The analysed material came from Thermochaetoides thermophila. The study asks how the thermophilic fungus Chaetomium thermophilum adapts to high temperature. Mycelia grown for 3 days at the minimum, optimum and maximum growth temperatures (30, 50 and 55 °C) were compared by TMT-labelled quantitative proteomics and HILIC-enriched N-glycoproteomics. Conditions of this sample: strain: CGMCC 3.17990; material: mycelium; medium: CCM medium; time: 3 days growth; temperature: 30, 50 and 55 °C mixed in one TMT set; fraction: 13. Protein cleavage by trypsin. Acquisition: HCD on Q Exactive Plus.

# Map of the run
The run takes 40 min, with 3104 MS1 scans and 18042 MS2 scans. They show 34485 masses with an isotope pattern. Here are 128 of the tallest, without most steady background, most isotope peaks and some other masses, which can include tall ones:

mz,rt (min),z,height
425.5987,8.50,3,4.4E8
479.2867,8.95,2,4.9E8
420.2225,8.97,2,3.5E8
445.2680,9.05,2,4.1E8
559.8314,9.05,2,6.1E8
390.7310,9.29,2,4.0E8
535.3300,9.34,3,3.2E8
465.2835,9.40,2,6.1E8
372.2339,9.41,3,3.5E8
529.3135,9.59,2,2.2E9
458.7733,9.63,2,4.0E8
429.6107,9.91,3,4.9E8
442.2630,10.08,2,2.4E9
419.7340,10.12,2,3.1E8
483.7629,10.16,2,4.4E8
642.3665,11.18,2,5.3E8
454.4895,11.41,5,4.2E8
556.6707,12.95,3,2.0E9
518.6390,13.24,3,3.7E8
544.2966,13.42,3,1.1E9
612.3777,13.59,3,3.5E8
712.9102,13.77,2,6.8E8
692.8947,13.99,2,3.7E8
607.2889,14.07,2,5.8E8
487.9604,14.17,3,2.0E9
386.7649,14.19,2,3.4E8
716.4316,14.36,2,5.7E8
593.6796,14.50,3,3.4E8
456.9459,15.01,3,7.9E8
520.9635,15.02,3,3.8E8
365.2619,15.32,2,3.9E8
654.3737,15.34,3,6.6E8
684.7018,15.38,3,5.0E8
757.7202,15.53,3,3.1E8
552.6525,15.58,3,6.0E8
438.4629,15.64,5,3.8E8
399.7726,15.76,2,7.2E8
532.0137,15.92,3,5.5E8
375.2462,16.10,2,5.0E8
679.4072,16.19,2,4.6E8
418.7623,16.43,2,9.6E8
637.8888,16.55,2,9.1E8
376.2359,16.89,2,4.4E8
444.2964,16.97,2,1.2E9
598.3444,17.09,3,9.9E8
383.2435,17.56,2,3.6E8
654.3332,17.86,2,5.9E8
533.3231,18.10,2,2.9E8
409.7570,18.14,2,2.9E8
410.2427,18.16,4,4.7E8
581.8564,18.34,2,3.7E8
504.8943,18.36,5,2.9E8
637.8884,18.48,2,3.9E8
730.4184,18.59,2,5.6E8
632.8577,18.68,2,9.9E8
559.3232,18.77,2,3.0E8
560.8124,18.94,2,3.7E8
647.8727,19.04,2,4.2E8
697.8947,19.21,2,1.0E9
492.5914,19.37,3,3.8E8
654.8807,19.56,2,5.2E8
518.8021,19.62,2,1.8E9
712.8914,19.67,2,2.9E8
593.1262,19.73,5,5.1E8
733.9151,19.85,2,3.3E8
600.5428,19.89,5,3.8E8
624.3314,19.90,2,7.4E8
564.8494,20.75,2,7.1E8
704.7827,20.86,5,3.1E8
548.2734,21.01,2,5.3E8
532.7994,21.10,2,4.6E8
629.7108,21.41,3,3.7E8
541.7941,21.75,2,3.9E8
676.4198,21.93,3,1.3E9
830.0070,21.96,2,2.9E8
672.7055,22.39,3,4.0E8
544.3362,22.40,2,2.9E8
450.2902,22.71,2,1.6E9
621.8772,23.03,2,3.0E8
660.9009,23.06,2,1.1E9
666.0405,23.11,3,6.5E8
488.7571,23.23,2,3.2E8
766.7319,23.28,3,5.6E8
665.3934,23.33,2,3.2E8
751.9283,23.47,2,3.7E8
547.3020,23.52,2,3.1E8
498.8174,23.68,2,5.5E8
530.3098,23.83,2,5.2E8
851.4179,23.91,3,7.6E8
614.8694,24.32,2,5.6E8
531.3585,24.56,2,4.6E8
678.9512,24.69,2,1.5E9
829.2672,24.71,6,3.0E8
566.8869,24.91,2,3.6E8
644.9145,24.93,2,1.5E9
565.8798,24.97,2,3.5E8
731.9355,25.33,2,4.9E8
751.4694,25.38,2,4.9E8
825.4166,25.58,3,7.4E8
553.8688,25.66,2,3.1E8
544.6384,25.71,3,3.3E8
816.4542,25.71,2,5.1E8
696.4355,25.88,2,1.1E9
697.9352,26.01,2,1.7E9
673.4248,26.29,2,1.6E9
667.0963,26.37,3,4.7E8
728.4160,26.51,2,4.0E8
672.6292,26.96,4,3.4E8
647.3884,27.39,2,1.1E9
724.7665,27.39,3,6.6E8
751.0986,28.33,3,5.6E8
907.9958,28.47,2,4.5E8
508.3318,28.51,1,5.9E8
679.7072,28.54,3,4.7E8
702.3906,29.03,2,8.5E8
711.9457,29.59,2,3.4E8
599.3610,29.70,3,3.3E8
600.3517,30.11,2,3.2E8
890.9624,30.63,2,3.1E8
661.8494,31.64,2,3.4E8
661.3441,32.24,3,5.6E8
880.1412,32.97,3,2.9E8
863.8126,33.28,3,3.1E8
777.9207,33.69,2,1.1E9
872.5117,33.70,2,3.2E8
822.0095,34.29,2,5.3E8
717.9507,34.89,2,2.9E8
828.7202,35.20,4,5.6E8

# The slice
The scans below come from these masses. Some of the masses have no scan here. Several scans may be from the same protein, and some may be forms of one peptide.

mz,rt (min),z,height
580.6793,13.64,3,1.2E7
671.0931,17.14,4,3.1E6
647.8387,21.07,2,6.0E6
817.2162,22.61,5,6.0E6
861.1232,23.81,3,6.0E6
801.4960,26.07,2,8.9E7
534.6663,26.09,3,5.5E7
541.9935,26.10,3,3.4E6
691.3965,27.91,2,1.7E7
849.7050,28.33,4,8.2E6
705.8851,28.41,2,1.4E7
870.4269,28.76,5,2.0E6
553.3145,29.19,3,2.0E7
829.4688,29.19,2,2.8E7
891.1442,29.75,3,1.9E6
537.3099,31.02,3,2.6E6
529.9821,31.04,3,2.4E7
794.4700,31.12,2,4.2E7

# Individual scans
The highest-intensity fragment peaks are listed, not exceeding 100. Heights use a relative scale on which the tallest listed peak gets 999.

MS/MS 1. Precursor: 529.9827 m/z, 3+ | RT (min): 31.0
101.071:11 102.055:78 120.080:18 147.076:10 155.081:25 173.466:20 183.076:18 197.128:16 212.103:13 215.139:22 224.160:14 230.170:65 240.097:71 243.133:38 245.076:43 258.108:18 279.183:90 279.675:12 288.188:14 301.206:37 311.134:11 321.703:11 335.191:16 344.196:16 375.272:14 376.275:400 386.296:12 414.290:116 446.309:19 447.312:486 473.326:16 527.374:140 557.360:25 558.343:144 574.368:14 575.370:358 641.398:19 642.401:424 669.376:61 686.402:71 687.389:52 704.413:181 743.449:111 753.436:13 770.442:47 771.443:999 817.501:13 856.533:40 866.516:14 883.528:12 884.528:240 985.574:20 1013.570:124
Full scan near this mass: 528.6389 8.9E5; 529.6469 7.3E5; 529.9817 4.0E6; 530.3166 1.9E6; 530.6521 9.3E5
Peak labels:
- imm(Q), 101.07
- imm(E), 102.06
- int. EL-CO, 215.14
- y2^2+, 224.16
- intact tag, 230.17
- int. EQ-H2O, 240.10
- int. EL, 243.13
- int. DE, 245.08
- int. EQ, 258.11
- y3-NH3^2+, 279.68
- y3^2+, 288.19
- b1, 301.21
- y4-NH3^2+, 344.20
- y1, 376.28
- a2, 386.30
- b2, 414.29
- y2, 447.31
- b3, 527.37
- y3-H2O, 557.36
- y3-NH3, 558.34
- y3, 575.37
- b4, 642.40
- y4-H2O, 686.40
- y4-NH3, 687.39
- y4, 704.41
- a5, 743.45
- b5-H2O, 753.44
- b5, 771.44
- y5, 817.50
- a6, 856.53
- b6-H2O, 866.52
- b6, 884.53
- a7, 985.57
- b7, 1013.57
Proposed peptide: [TMT6plex]-ALLDELEQAK[TMT6plex]
Certainty: 99%
Other candidates: none close
From: cysteine--tRNA ligase (CTHT_0064250, G0SEM2, Chaetomium thermophilum)

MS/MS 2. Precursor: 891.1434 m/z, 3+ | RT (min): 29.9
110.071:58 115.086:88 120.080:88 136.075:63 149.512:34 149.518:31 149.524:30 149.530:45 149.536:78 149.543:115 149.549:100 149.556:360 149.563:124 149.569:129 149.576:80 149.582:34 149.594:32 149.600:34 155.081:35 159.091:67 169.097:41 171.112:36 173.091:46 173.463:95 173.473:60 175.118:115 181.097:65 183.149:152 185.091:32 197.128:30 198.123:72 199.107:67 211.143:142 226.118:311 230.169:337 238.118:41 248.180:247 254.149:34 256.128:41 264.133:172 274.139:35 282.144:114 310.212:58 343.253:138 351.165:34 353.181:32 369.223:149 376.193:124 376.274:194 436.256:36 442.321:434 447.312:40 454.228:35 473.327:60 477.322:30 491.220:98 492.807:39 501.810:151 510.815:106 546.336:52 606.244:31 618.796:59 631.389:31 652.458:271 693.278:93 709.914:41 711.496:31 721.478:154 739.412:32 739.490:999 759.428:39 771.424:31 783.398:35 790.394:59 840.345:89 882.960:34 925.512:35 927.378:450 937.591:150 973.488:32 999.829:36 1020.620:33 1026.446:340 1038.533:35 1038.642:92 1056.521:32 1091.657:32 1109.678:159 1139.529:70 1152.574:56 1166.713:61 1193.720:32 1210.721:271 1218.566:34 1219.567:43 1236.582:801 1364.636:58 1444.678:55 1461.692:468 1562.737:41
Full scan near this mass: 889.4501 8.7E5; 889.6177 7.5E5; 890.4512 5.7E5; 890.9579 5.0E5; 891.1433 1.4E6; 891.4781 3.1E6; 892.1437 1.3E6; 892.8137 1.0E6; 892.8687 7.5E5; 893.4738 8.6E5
Peak labels:
- imm(F), 120.08
- int. TA-H2O, 155.08
- int. PT-CO, 171.11
- int. TA, 173.09
- y1, 175.12
- int. PT-H2O, 181.10
- int. PL-CO, 183.15
- int. SP, 185.09
- int. VP, 197.13
- int. PQ-CO, 198.12
- int. PT, 199.11
- int. PL, 211.14
- int. PQ, 226.12
- intact tag, 230.17
- int. TTA-H2O, 256.13
- int. TTA, 274.14
- int. VPL, 310.21
- b1, 343.25
- y3, 376.19
- int. PQPI, 436.26
- b2, 442.32
- y4, 491.22
- y5, 606.24
- y11^2+, 618.80
- b4, 652.46
- y6, 693.28
- a5, 711.50
- b5-H2O, 721.48
- b5, 739.49
- y7, 840.35
- y8, 927.38
- b7, 937.59
- b8-H2O, 1020.62
- y9, 1026.45
- b8, 1038.64
- b9-H2O, 1091.66
- b9, 1109.68
- y10, 1139.53
- b10, 1210.72
- y11-H2O, 1218.57
- y11-H2O 13C, 1219.57
- y11, 1236.58
- y12, 1364.64
- y13-NH3, 1444.68
- y13, 1461.69
- y14, 1562.74
Proposed peptide: [TMT6plex]-LVPLSPTTATPQPIVSFSDDNSR
Certainty: 99%
Other candidates: none close
From: Glucose-6-phosphate 1-epimerase (CTHT_0058850, G0SCY8, Chaetomium thermophilum)

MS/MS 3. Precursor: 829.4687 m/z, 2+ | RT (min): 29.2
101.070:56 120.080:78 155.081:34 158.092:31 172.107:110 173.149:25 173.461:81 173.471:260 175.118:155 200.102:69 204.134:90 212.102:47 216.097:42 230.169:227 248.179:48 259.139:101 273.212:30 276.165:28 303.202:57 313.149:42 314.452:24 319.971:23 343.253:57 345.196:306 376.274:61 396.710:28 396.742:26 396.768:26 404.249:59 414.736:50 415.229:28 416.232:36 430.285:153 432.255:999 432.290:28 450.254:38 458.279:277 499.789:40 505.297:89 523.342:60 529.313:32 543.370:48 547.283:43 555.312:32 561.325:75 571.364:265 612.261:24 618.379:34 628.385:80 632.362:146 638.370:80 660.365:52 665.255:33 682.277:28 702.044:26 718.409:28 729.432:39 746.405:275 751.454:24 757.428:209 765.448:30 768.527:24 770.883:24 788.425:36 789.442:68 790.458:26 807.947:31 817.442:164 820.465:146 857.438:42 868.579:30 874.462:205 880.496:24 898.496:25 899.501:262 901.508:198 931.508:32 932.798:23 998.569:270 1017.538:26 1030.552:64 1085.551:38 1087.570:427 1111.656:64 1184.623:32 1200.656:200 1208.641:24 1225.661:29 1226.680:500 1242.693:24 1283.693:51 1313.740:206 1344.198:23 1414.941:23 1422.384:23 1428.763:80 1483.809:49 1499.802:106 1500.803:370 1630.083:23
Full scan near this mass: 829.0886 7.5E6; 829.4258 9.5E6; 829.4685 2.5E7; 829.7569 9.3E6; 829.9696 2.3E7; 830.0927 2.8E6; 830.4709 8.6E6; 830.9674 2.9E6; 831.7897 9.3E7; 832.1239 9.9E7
Peak labels:
- y1-NH3, 158.09
- y1, 175.12
- intact tag, 230.17
- y2-NH3, 259.14
- y2, 276.17
- b1, 345.20
- y4-NH3, 415.23
- a2, 430.29
- y4, 432.26
- b2, 458.28
- a3, 543.37
- y5, 547.28
- b3, 571.36
- b4, 628.39
- y6, 660.37
- a5, 729.43
- b5, 757.43
- parent-H2O^2+, 820.47
- b7, 899.50
- y9, 901.51
- b8, 998.57
- y10, 1030.55
- y11, 1087.57
- b9, 1111.66
- y12, 1200.66
- b10, 1226.68
- b11, 1283.69
- y13, 1313.74
- b13, 1483.81
Proposed peptide: [TMT6plex]-DLLGEAAVIDGVTR
Certainty: 99%
Other candidates: none close
From: D-2-hydroxyglutarate dehydrogenase, mitochondrial (CTHT_0069840, G0SHF5, Chaetomium thermophilum)

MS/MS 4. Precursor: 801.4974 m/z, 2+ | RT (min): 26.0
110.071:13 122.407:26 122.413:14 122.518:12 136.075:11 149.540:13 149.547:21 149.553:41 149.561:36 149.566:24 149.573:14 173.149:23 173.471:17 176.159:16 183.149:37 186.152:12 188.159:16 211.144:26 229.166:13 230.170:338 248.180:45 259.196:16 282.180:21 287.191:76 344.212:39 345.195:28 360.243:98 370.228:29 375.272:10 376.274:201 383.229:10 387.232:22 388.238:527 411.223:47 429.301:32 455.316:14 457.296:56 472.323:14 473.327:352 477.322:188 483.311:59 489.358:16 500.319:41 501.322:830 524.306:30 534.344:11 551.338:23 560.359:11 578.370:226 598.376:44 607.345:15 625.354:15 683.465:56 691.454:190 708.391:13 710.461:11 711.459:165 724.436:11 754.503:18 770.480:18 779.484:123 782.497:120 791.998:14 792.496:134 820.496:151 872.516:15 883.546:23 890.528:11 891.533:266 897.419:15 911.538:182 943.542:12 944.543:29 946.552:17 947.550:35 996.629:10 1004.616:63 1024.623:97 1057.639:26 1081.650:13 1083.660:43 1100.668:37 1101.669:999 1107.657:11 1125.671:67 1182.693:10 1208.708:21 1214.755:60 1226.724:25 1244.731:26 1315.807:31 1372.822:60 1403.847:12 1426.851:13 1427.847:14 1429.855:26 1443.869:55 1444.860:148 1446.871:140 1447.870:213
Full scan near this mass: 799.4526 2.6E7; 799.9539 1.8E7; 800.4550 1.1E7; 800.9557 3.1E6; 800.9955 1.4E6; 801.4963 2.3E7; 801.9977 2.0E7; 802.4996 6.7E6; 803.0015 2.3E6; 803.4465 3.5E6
Peak labels:
- int. IP-CO, 183.15
- int. IP, 211.14
- intact tag, 230.17
- a1, 259.20
- int. PIA, 282.18
- b1, 287.19
- a2, 360.24
- b2-H2O, 370.23
- y1, 376.27
- b2, 388.24
- int. PIAE, 411.22
- a3, 473.33
- y2, 477.32
- b3-H2O, 483.31
- b3, 501.32
- int. PIAEL, 524.31
- y8^2+, 551.34
- y3-H2O, 560.36
- y3, 578.37
- b4, 598.38
- int. PIAELT, 625.35
- a5, 683.47
- y4, 691.45
- b5, 711.46
- a6, 754.50
- b6, 782.50
- parent-H2O^2+, 792.50
- y5, 820.50
- a7, 883.55
- y6, 891.53
- b7, 911.54
- a8, 996.63
- y7, 1004.62
- b8, 1024.62
- y8-H2O, 1083.66
- y8, 1101.67
- b9-H2O, 1107.66
- b9, 1125.67
- b10-H2O, 1208.71
- y9, 1214.76
- b10, 1226.72
- y10, 1315.81
Proposed peptide: [TMT6plex]-GTIPIAELTTK[TMT6plex]
Certainty: 99%
Other candidates: none close
From: proline--tRNA ligase (CTHT_0036140, G0S7A3, Chaetomium thermophilum)

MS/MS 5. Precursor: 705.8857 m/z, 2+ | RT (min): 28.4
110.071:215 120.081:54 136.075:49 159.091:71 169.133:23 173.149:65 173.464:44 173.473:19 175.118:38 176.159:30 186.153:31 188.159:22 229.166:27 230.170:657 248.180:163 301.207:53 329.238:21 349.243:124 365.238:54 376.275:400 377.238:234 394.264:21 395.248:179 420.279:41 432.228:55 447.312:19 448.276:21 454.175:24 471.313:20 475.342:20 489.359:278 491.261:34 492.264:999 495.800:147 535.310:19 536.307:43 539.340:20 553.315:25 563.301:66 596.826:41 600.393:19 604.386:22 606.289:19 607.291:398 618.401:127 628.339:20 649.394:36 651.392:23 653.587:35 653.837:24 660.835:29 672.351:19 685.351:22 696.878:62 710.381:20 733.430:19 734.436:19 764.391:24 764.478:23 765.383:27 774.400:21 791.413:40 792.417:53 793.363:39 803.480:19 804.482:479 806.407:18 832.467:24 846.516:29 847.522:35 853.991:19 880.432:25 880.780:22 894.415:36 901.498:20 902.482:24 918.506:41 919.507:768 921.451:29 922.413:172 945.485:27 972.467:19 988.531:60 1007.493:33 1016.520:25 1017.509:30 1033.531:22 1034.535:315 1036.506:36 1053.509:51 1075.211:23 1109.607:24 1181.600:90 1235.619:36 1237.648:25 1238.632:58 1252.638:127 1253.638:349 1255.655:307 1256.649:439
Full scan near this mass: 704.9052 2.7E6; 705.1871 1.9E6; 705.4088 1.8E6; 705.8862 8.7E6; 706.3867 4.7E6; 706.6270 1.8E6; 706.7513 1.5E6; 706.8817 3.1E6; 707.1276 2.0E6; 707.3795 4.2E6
Peak labels:
- imm(F), 120.08
- imm(W), 159.09
- intact tag, 230.17
- a1, 349.24
- y1, 376.28
- b1, 377.24
- y2, 489.36
- b2, 492.26
- y3-H2O, 600.39
- b3, 607.29
- y3, 618.40
- parent-H2O^2+, 696.88
- b4, 793.36
- y4, 804.48
- a5, 894.42
- y5-H2O, 901.50
- y5-NH3, 902.48
- y5, 919.51
- b5, 922.41
- y6-H2O, 1016.52
- y6-NH3, 1017.51
- y6, 1034.54
Proposed peptide: [TMT6plex]-FN[Deamidated]DWELK[TMT6plex]
Certainty: 99%
Other candidates: none close
From: proline--tRNA ligase (CTHT_0036140, G0S7A3, Chaetomium thermophilum)

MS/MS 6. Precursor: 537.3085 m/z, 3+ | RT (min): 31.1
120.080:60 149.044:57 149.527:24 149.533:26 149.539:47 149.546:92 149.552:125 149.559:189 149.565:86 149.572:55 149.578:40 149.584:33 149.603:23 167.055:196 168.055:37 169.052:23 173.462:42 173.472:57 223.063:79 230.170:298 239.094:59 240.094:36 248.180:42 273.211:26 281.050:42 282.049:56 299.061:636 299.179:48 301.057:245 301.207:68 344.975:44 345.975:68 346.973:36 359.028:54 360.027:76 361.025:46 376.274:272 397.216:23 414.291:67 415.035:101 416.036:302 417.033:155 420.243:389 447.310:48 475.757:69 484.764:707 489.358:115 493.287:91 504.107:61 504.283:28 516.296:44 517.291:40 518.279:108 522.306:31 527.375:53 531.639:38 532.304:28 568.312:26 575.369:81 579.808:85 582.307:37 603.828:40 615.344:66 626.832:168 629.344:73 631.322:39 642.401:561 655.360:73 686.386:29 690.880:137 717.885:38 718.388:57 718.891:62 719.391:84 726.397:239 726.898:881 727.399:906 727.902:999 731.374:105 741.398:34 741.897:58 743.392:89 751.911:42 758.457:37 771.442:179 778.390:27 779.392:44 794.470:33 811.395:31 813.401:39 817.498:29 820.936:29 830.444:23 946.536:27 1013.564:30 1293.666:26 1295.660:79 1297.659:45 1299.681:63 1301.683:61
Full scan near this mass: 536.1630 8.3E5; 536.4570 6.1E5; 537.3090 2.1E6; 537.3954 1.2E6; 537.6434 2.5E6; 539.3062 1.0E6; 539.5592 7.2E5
Relative to scan 1, this peptide measures about 21.98 Da heavier. Recurring here: that scan's b1, b2, b3, b4, b5, y1, y2 and y3. Moved by the same mass: that scan's y4 to 726.40.
Peak labels:
- intact tag, 230.17
- a1, 273.21
- b1, 301.21
- y1, 376.27
- b2, 414.29
- y5^2+, 420.24
- y2, 447.31
- y6-H2O^2+, 475.76
- y6^2+, 484.76
- b3, 527.38
- parent-NH3^3+, 531.64
- y3, 575.37
- b4, 642.40
- y9^2+, 655.36
- y4, 726.40
- b5, 771.44
Proposed peptide: [TMT6plex]-ALLDELEQAK[TMT6plex] and a sodium ion in place of a proton (+21.982 Da), position not fixed by the fragments
Certainty: 90%
Other candidates: none close
From: cysteine--tRNA ligase (CTHT_0064250, G0SEM2, Chaetomium thermophilum)

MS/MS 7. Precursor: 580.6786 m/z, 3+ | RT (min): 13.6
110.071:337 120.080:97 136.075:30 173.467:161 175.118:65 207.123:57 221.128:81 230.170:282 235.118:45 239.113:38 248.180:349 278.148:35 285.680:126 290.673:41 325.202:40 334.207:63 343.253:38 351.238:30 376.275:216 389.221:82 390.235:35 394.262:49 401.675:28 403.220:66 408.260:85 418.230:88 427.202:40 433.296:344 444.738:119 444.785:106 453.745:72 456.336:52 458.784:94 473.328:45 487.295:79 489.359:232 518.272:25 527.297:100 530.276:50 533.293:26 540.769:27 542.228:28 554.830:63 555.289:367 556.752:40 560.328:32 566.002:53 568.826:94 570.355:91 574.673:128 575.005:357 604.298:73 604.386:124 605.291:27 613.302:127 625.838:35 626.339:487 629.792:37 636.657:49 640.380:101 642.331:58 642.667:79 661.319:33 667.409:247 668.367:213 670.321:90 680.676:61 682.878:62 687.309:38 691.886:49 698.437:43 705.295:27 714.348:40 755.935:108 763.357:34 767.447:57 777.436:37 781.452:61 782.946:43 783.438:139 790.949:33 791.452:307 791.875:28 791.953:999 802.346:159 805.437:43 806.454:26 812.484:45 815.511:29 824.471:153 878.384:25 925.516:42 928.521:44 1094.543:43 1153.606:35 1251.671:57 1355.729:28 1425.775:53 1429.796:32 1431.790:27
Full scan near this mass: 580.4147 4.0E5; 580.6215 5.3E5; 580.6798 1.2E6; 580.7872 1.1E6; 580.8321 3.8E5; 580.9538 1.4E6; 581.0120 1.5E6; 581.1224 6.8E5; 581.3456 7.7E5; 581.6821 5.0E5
Peak labels:
- imm(Y), 136.08
- intact tag, 230.17
- b2^2+, 351.24
- y1, 376.28
- b3^2+, 408.26
- b4^2+, 458.78
- b5^2+, 487.30
- y2, 489.36
- b6^2+, 568.83
- parent-H2O^3+, 574.67
- parent-NH3^3+, 575.01
- y3, 604.39
- b7^2+, 626.34
- b8^2+, 682.88
- y4, 767.45
- y5-H2O, 806.45
- b3, 815.51
- y5, 824.47
- y6, 925.52
- y8, 1153.61
- b7, 1251.67
Proposed peptide: [TMT6plex]-K[TMT6plex]NNTGYDLK[TMT6plex]
Certainty: 99%
Other candidates: none close
From: D-2-hydroxyglutarate dehydrogenase, mitochondrial (CTHT_0069840, G0SHF5, Chaetomium thermophilum)

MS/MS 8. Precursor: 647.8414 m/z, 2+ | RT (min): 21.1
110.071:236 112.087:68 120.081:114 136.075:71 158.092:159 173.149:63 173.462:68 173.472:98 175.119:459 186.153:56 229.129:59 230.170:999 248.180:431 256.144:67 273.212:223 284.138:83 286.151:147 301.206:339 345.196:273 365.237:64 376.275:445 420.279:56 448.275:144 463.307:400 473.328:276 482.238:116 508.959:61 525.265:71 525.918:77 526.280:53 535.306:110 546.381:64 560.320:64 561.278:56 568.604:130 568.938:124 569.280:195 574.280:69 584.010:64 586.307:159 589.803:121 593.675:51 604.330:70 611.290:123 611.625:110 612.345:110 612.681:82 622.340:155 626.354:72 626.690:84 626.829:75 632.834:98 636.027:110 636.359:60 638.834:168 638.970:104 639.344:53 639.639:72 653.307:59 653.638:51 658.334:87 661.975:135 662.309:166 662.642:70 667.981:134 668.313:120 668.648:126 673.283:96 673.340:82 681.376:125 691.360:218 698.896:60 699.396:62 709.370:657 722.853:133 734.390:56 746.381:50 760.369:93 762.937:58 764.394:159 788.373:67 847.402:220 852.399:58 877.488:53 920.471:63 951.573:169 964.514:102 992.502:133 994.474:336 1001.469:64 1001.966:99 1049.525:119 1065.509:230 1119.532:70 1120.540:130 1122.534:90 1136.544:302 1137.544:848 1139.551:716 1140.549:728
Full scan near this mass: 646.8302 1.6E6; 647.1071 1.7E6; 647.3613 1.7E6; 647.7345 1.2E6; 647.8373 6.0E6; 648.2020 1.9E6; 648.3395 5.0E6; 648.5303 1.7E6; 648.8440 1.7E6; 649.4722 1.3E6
Peak labels:
- imm(R-NH3), 112.09
- imm(F), 120.08
- y1-NH3, 158.09
- y1, 175.12
- y2-NH3, 229.13
- intact tag, 230.17
- a1, 273.21
- y3-NH3, 286.15
- b1, 301.21
- a2, 420.28
- b2, 448.28
- b3, 535.31
- y5-NH3, 569.28
- y5, 586.31
- b4-H2O, 604.33
- b4, 622.34
- parent-H2O^2+, 638.83
- y6, 673.34
- a5, 681.38
- b5-H2O, 691.36
- b5, 709.37
- y7, 760.37
- y8, 847.40
- b7, 992.50
- y9, 994.47
- b8, 1049.53
Proposed peptide: [TMT6plex]-AFSSSPWGAR
Certainty: 99%
Other candidates: none close
From: BSD domain-containing protein (CTHT_0041350, G0SA84, Chaetomium thermophilum)

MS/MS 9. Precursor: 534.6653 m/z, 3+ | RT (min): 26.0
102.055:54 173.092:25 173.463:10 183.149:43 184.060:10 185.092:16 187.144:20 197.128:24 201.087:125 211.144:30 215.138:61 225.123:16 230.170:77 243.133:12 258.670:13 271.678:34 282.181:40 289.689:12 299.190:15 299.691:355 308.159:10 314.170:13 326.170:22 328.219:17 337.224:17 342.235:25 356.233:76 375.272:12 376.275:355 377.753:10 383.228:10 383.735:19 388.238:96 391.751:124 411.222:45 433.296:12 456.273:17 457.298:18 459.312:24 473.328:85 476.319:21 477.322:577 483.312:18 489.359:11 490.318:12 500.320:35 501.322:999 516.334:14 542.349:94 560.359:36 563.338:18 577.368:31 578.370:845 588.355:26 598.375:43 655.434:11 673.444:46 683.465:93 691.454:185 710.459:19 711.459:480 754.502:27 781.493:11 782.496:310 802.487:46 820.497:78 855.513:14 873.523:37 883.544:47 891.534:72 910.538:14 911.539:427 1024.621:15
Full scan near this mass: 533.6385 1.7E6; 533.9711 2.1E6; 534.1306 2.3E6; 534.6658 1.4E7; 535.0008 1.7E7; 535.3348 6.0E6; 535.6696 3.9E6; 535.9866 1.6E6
Same neutral mass as scan 4, at another charge and at about the same time. The peaks in common include that scan's b7, b8, y1, y2, y3, y4, y5 and y6.
Peak labels:
- imm(E), 102.06
- int. AE-CO, 173.09
- int. IP-CO, 183.15
- int. TI-CO, 187.14
- int. TI-H2O, 197.13
- int. AE, 201.09
- int. IP, 211.14
- int. TI, 215.14
- int. EL-H2O, 225.12
- intact tag, 230.17
- int. EL, 243.13
- int. PIA, 282.18
- y3^2+, 289.69
- int. IAE, 314.17
- y4-H2O^2+, 337.22
- y1, 376.28
- b2, 388.24
- int. PIAE, 411.22
- y2-H2O, 459.31
- a3, 473.33
- y2, 477.32
- b3-H2O, 483.31
- b3, 501.32
- y3-H2O, 560.36
- y3, 578.37
- b4, 598.38
- y4-H2O, 673.44
- a5, 683.47
- y4, 691.45
- b5, 711.46
- a6, 754.50
- b6, 782.50
- y5-H2O, 802.49
- y5, 820.50
- y6-H2O, 873.52
- a7, 883.54
- y6, 891.53
- b7, 911.54
- b8, 1024.62
Proposed peptide: [TMT6plex]-GTIPIAELTTK[TMT6plex]
Certainty: 99%
Other candidates: none close
From: proline--tRNA ligase (CTHT_0036140, G0S7A3, Chaetomium thermophilum)

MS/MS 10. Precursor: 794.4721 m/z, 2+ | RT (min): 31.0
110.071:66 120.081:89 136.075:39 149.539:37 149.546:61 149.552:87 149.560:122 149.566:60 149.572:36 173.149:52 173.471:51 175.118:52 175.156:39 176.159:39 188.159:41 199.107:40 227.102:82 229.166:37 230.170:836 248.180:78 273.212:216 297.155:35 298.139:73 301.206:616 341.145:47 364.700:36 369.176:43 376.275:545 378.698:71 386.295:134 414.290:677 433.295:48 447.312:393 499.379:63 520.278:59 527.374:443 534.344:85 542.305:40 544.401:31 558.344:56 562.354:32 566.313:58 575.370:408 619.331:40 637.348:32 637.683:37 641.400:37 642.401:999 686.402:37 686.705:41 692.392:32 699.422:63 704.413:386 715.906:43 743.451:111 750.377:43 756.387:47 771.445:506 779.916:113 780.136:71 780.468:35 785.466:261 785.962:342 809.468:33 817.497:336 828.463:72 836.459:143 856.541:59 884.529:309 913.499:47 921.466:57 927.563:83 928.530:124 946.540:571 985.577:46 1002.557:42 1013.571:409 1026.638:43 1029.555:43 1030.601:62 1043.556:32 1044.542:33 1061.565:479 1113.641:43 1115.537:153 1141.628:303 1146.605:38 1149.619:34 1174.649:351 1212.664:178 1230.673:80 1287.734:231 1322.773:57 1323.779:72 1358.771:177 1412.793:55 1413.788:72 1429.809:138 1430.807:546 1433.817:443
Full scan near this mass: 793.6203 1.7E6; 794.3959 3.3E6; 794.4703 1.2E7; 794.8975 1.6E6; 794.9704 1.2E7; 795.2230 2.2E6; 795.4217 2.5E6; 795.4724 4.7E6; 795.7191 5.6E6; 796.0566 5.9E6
The same neutral mass as scan 1, in a different charge state and at about the same time. The peaks in common include that scan's b5, b6, b7, y1, y2, y3, y4 and y5.
Peak labels:
- intact tag, 230.17
- a1, 273.21
- b1, 301.21
- y1, 376.28
- a2, 386.30
- b2, 414.29
- y2, 447.31
- a3, 499.38
- b3, 527.37
- y3-NH3, 558.34
- y3, 575.37
- b4, 642.40
- y4-H2O, 686.40
- y4, 704.41
- a5, 743.45
- b5, 771.45
- parent-H2O^2+, 785.47
- parent-NH3^2+, 785.96
- y5, 817.50
- b6, 884.53
- y6-H2O, 928.53
- y6, 946.54
- a7, 985.58
- b7, 1013.57
- y7-H2O, 1043.56
- y7-NH3, 1044.54
- y7, 1061.57
- b8, 1141.63
- y8, 1174.65
- b9, 1212.66
- y9, 1287.73
Proposed peptide: [TMT6plex]-ALLDELEQAK[TMT6plex]
Certainty: 99%
Other candidates: none close
From: cysteine--tRNA ligase (CTHT_0064250, G0SEM2, Chaetomium thermophilum)

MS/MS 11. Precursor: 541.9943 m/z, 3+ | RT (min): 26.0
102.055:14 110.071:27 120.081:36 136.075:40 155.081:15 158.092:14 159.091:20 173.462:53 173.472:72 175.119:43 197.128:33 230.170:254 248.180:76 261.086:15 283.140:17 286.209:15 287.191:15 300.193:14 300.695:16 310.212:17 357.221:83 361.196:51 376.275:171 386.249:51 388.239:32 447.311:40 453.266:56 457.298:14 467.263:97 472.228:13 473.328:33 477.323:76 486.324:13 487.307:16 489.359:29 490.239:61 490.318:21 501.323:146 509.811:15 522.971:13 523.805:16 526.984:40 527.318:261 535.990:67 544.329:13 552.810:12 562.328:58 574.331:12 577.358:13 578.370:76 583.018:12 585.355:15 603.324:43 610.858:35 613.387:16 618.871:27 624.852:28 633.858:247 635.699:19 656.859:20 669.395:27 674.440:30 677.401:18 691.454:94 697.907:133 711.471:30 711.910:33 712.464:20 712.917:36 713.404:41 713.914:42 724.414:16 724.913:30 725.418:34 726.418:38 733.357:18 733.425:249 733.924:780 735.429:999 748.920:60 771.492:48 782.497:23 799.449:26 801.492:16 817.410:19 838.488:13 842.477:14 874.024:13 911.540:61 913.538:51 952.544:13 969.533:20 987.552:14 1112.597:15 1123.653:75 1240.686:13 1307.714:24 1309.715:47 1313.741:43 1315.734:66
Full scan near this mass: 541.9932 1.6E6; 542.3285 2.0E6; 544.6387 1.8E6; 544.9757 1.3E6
Relative to scan 4, this peptide measures about 21.98 Da heavier. The peaks in common include scan 4's b1, b2, b3, b6, y1, y2, y3 and y4. Moved by the same mass, divided by the ion's charge: scan 4's y5 to 842.48, y8 to 1123.65, y8^2+ to 562.33.
Peak labels:
- intact tag, 230.17
- b1, 287.19
- y1, 376.28
- b2, 388.24
- a3, 473.33
- y2, 477.32
- b3, 501.32
- parent-H2O^3+, 535.99
- y8^2+, 562.33
- y3, 578.37
- y9^2+, 618.87
- y10^2+, 669.40
- y4, 691.45
- b6, 782.50
- y5, 842.48
- y8, 1123.65
Proposed peptide: [TMT6plex]-GTIPIAELTTK[TMT6plex] with a sodium ion in place of a proton (+21.982 Da); the site is not settled
Certainty: 90%
Other candidates: none close
From: proline--tRNA ligase (CTHT_0036140, G0S7A3, Chaetomium thermophilum)

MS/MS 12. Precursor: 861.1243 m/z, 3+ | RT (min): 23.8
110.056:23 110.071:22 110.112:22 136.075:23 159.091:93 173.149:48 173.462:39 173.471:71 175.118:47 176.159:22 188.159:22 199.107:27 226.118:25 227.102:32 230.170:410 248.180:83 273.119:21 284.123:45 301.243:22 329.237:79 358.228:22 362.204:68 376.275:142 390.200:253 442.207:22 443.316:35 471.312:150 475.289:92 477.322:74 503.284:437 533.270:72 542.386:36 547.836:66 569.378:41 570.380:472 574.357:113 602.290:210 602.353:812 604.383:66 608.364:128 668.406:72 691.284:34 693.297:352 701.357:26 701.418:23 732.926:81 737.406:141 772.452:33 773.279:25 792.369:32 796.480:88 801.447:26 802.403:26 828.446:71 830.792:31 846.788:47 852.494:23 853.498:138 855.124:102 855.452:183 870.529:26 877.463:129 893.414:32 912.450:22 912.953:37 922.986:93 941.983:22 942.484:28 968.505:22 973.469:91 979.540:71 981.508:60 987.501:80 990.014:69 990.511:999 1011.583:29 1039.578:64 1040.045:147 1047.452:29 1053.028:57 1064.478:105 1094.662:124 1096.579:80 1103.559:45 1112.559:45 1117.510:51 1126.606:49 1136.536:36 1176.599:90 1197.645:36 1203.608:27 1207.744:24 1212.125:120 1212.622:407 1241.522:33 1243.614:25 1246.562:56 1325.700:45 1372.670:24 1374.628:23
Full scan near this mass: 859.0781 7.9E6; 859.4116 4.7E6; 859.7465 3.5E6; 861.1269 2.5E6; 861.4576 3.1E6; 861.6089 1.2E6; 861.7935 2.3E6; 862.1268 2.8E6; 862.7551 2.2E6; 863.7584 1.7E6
Peak labels:
- int. PE-CO, 199.11
- int. PE, 227.10
- intact tag, 230.17
- a1, 362.20
- y1, 376.28
- b1, 390.20
- a2, 475.29
- y2, 477.32
- b2, 503.28
- y5^2+, 547.84
- a3, 574.36
- b3, 602.35
- y6^2+, 604.38
- y3, 608.36
- y7^2+, 668.41
- y8^2+, 732.93
- y4, 737.41
- int. PEC[Carbamidomethyl]EEQ, 773.28
- b5, 828.45
- parent-H2O^3+, 855.12
- parent-NH3^3+, 855.45
- y10^2+, 877.46
- b11^2+, 922.99
- y11^2+, 941.98
- y11^2+ 13C, 942.48
- y12-H2O^2+, 981.51
- b12^2+, 987.50
- y12^2+, 990.51
- y13^2+, 1040.05
- b13^2+, 1053.03
- y5, 1094.66
- y14^2+, 1096.58
- b14^2+, 1103.56
- b7, 1117.51
- y6, 1207.74
- b8, 1246.56
- b9, 1374.63
Proposed peptide: [TMT6plex]-C[Carbamidomethyl]LVPEC[Carbamidomethyl]EEQIK[TMT6plex]EMTK[TMT6plex]
Certainty: 99%
Other candidates: none close
From: proline--tRNA ligase (CTHT_0036140, G0S7A3, Chaetomium thermophilum)

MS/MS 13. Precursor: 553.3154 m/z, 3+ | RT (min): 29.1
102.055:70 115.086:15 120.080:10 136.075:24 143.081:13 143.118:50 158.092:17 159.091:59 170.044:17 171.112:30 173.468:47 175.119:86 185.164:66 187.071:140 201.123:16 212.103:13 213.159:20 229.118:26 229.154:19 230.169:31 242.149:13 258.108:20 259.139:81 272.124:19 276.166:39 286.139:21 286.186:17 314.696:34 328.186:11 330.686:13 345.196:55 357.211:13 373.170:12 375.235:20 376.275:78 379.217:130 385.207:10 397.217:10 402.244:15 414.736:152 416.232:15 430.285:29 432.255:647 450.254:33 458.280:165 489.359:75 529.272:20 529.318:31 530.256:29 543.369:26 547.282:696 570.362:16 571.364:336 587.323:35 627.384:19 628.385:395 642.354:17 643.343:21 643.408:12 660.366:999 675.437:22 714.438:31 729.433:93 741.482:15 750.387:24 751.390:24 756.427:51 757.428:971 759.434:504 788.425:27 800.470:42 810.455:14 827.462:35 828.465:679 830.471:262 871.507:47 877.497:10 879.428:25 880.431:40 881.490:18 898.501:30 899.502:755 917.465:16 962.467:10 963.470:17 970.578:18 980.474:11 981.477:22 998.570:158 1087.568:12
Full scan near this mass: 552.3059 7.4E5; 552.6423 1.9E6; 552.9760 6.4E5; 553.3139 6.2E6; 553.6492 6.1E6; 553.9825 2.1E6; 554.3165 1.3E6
The same neutral mass as scan 3, at another charge and at about the same time. Shared peaks include that scan's b7, b8, y1, y2, y4, y5, y6 and y11.
Peak labels:
- imm(E), 102.06
- int. AA-CO, 115.09
- int. AA, 143.08
- int. LG-CO, 143.12
- y1-NH3, 158.09
- int. LG, 171.11
- y1, 175.12
- int. VI-CO, 185.16
- int. GE, 187.07
- int. VT, 201.12
- int. VI, 213.16
- int. ID, 229.12
- intact tag, 230.17
- int. AAV, 242.15
- int. GEA, 258.11
- y2-NH3, 259.14
- int. EAA, 272.12
- y2, 276.17
- int. IDG, 286.14
- int. VID, 328.19
- y6^2+, 330.69
- b1, 345.20
- int. DGVT, 373.17
- y3, 375.24
- int. VIDG, 385.21
- a2, 430.29
- y4, 432.26
- b2, 458.28
- y5-H2O, 529.27
- y5-NH3, 530.26
- a3, 543.37
- y5, 547.28
- b3, 571.36
- b4, 628.39
- y6-H2O, 642.35
- y6-NH3, 643.34
- y6, 660.37
- a5, 729.43
- b5, 757.43
- y7, 759.43
- a6, 800.47
- b6-H2O, 810.46
- b6, 828.47
- y8, 830.47
- a7, 871.51
- b7-H2O, 881.49
- b7, 899.50
- a8, 970.58
- b8, 998.57
- y11, 1087.57
Proposed peptide: [TMT6plex]-DLLGEAAVIDGVTR
Certainty: 99%
Other candidates: none close
From: D-2-hydroxyglutarate dehydrogenase, mitochondrial (CTHT_0069840, G0SHF5, Chaetomium thermophilum)
Further peaks fit a co-eluting peptide: [TMT6plex]-VEEYETWLK[TMT6plex] [z=3] - y1 376.28, y2 489.36, b3 587.32, y3 675.44, b4 750.39, b5 879.43, b6 980.47

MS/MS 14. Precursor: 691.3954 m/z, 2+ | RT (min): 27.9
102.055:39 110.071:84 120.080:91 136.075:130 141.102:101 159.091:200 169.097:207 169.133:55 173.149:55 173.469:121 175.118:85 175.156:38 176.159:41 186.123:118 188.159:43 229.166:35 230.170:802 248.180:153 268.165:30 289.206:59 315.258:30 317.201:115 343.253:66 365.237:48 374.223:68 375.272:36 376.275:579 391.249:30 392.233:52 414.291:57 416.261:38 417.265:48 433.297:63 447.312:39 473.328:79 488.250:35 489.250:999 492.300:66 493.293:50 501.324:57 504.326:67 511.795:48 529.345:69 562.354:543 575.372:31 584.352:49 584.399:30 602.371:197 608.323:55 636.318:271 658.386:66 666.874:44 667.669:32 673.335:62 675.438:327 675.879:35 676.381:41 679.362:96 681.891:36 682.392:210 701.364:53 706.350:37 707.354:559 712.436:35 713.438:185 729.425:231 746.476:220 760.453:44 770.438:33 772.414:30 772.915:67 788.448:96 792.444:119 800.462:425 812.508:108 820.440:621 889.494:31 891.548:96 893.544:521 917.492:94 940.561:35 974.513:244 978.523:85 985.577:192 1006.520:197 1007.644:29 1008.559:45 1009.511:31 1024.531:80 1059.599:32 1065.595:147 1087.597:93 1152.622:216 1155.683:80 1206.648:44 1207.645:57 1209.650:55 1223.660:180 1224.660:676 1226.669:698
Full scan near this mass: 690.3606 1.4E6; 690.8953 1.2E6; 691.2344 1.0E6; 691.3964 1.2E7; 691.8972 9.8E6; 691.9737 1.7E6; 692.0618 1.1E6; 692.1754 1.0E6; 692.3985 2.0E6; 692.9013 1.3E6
Peak labels:
- imm(F), 120.08
- imm(W), 159.09
- intact tag, 230.17
- a1, 289.21
- b1, 317.20
- b2, 374.22
- y1, 376.28
- b3, 489.25
- y2, 562.35
- a4, 608.32
- b4, 636.32
- y3, 675.44
- a5, 679.36
- parent-H2O^2+, 682.39
- b5, 707.35
- y4, 746.48
- a6, 792.44
- b6, 820.44
- y5, 893.54
- a7, 978.52
- b7, 1006.52
- y7, 1065.60
Proposed peptide: [TMT6plex]-SGDFALWK[TMT6plex]
Certainty: 99%
Other candidates: none close
From: cysteine--tRNA ligase (CTHT_0064250, G0SEM2, Chaetomium thermophilum)

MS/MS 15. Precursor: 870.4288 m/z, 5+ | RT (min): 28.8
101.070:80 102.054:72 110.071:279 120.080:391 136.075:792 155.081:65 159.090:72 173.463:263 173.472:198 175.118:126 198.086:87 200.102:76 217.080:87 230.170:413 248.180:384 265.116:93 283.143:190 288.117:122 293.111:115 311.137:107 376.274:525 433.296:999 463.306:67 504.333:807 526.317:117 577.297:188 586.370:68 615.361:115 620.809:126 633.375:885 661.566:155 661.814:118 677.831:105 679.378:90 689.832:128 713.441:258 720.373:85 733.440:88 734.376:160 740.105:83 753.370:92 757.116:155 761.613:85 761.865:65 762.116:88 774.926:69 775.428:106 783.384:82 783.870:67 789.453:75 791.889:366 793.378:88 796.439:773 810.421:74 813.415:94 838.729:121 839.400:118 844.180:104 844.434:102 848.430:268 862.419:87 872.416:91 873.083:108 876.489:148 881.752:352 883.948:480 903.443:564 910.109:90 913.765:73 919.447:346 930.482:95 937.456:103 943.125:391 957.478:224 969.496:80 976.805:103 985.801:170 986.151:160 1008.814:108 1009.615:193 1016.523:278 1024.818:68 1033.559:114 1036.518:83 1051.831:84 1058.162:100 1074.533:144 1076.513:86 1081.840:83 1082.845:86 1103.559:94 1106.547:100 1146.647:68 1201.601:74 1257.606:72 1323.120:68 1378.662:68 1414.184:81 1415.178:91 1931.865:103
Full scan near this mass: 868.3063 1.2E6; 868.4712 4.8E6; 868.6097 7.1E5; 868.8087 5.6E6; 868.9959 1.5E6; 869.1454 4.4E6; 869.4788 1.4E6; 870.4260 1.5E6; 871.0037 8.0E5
Peak labels:
- imm(Q), 101.07
- imm(E), 102.05
- imm(H), 110.07
- imm(F), 120.08
- imm(Y), 136.08
- int. AQ, 200.10
- int. SE, 217.08
- intact tag, 230.17
- int. YE-CO, 265.12
- int. YF-CO, 283.14
- int. SEA, 288.12
- int. YE, 293.11
- int. YF, 311.14
- y1, 376.27
- y2, 433.30
- y3, 504.33
- b8^2+, 577.30
- y4-H2O, 615.36
- b9^2+, 620.81
- y4, 633.38
- b11^2+, 677.83
- b12^2+, 734.38
- b13^2+, 791.89
- y5, 796.44
- b21^3+, 838.73
- y13-H2O^2+, 844.43
- b14^2+, 848.43
- b22^3+, 881.75
- b15^2+, 883.95
- b6, 903.44
- b23^3+, 919.45
- b24^3+, 943.13
- b16^2+, 957.48
- b25^3+, 985.80
- b7, 1016.52
- b18^2+, 1074.53
- b21^2+, 1257.61
- b23^2+, 1378.66
- b24^2+, 1414.18
Proposed peptide: [TMT6plex]-LGEQMDIHSGGIDLAFPHHDNELAQSEAYFYEAGK[TMT6plex]
Certainty: 99%
Other candidates: none close
From: cysteine--tRNA ligase (CTHT_0064250, G0SEM2, Chaetomium thermophilum)

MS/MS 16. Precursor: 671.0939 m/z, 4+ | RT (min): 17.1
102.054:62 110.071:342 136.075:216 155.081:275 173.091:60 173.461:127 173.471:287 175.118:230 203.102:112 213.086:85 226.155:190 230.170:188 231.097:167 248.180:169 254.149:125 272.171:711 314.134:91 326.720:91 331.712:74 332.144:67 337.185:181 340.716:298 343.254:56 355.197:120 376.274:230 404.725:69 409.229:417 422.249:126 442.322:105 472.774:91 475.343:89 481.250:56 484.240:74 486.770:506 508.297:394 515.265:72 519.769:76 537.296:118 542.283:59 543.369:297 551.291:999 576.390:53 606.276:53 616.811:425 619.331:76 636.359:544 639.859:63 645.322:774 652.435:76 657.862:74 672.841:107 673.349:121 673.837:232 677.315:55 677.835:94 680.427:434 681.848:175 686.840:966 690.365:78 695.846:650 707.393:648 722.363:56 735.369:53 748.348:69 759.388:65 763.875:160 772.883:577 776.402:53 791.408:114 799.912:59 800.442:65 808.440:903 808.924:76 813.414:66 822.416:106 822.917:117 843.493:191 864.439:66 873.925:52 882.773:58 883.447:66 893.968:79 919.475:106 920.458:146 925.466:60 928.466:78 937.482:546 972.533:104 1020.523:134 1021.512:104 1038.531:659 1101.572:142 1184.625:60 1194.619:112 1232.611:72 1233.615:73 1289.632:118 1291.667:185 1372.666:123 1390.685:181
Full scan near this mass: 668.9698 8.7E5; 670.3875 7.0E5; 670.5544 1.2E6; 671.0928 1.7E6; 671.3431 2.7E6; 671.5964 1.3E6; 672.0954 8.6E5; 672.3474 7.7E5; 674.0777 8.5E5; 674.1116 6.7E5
Peak labels:
- imm(E), 102.05
- imm(H), 110.07
- imm(Y), 136.08
- int. PG, 155.08
- int. TA, 173.09
- y1, 175.12
- int. TE-CO, 203.10
- int. TE-H2O, 213.09
- intact tag, 230.17
- int. TE, 231.10
- int. PGV, 254.15
- y2, 272.17
- int. TET-H2O, 314.13
- b4-H2O^2+, 331.71
- int. TET, 332.14
- b4^2+, 340.72
- b1, 343.25
- int. TPGV, 355.20
- y7^2+, 404.73
- y3, 409.23
- b5^2+, 422.25
- b2, 442.32
- int. PGVTE, 484.24
- b6^2+, 486.77
- y4, 508.30
- y9^2+, 519.77
- b7-H2O^2+, 542.28
- b3, 543.37
- b7^2+, 551.29
- b8^2+, 616.81
- y5-NH3, 619.33
- y5, 636.36
- b9^2+, 645.32
- a4, 652.44
- b4, 680.43
- b10-H2O^2+, 686.84
- y6-NH3, 690.37
- b10^2+, 695.85
- y6, 707.39
- b11-H2O^2+, 735.37
- b12-H2O^2+, 763.88
- b12^2+, 772.88
- y7-NH3, 791.41
- y7, 808.44
- b13-H2O^2+, 813.41
- b13^2+, 822.42
- b13^2+ 13C, 822.92
- b5, 843.49
- y8-H2O, 919.48
- y8-NH3, 920.46
- y8, 937.48
- b6, 972.53
- y9-H2O, 1020.52
- y9-NH3, 1021.51
- y9, 1038.53
- b7, 1101.57
- y11, 1194.62
- b8, 1232.61
- b8 13C, 1233.62
- b9, 1289.63
- y12, 1291.67
- b10-H2O, 1372.67
- b10, 1390.69
Proposed peptide: [TMT6plex]-LVTHYEEMGTPGVTETAQVHPR
Certainty: 99%
Other candidates: none close
From: Putative UPF0673 membrane protein (CTHT_0029170, G0S829, Chaetomium thermophilum)

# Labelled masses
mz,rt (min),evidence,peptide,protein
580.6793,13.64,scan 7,[TMT6plex]-K[TMT6plex]NNTGYDLK[TMT6plex],"D-2-hydroxyglutarate dehydrogenase, mitochondrial (G0SHF5)"
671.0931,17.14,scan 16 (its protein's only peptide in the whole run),[TMT6plex]-LVTHYEEMGTPGVTETAQVHPR,Putative UPF0673 membrane protein (G0S829) (rests on one peptide)
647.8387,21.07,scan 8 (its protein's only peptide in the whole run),[TMT6plex]-AFSSSPWGAR,BSD domain-containing protein (G0SA84) (rests on one peptide)
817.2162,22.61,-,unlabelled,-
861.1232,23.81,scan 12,[TMT6plex]-C[Carbamidomethyl]LVPEC[Carbamidomethyl]EEQIK[TMT6plex]EMTK[TMT6plex],proline--tRNA ligase (G0S7A3)
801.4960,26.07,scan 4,[TMT6plex]-GTIPIAELTTK[TMT6plex],proline--tRNA ligase (G0S7A3)
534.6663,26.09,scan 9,[TMT6plex]-GTIPIAELTTK[TMT6plex],proline--tRNA ligase (G0S7A3)
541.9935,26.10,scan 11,[TMT6plex]-GTIPIAELTTK[TMT6plex] with a sodium ion in place of a proton (+21.982 Da); the site is not settled,proline--tRNA ligase (G0S7A3)
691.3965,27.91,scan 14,[TMT6plex]-SGDFALWK[TMT6plex],cysteine--tRNA ligase (G0SEM2)
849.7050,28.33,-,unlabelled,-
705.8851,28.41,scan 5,[TMT6plex]-FN[Deamidated]DWELK[TMT6plex],proline--tRNA ligase (G0S7A3)
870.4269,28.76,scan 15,[TMT6plex]-LGEQMDIHSGGIDLAFPHHDNELAQSEAYFYEAGK[TMT6plex],cysteine--tRNA ligase (G0SEM2)
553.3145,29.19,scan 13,[TMT6plex]-DLLGEAAVIDGVTR,"D-2-hydroxyglutarate dehydrogenase, mitochondrial (G0SHF5)"
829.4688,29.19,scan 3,[TMT6plex]-DLLGEAAVIDGVTR,"D-2-hydroxyglutarate dehydrogenase, mitochondrial (G0SHF5)"
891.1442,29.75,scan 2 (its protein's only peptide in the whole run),[TMT6plex]-LVPLSPTTATPQPIVSFSDDNSR,Glucose-6-phosphate 1-epimerase (G0SCY8) (rests on one peptide)
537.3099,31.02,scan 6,[TMT6plex]-ALLDELEQAK[TMT6plex] with a sodium ion in place of a proton (+21.982 Da); the site is not settled,cysteine--tRNA ligase (G0SEM2)
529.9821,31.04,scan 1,[TMT6plex]-ALLDELEQAK[TMT6plex],cysteine--tRNA ligase (G0SEM2)
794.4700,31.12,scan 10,[TMT6plex]-ALLDELEQAK[TMT6plex],cysteine--tRNA ligase (G0SEM2)

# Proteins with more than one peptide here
- Scans 1, 6, 10, 14 and 15: 3 peptides of cysteine--tRNA ligase (CTHT_0064250, G0SEM2, Chaetomium thermophilum). These scans cover residues 414-421, 453-487 and 594-603 of its 907 residues.
- Scans 3, 7 and 13: 2 peptides of D-2-hydroxyglutarate dehydrogenase, mitochondrial (CTHT_0069840, G0SHF5, Chaetomium thermophilum). These scans cover residues 89-102 and 268-276 of its 545 residues.
- Scans 4, 5, 9, 11 and 12: 3 peptides of proline--tRNA ligase (CTHT_0036140, G0S7A3, Chaetomium thermophilum). These scans cover residues 380-386, 415-425 and 473-487 of its 546 residues.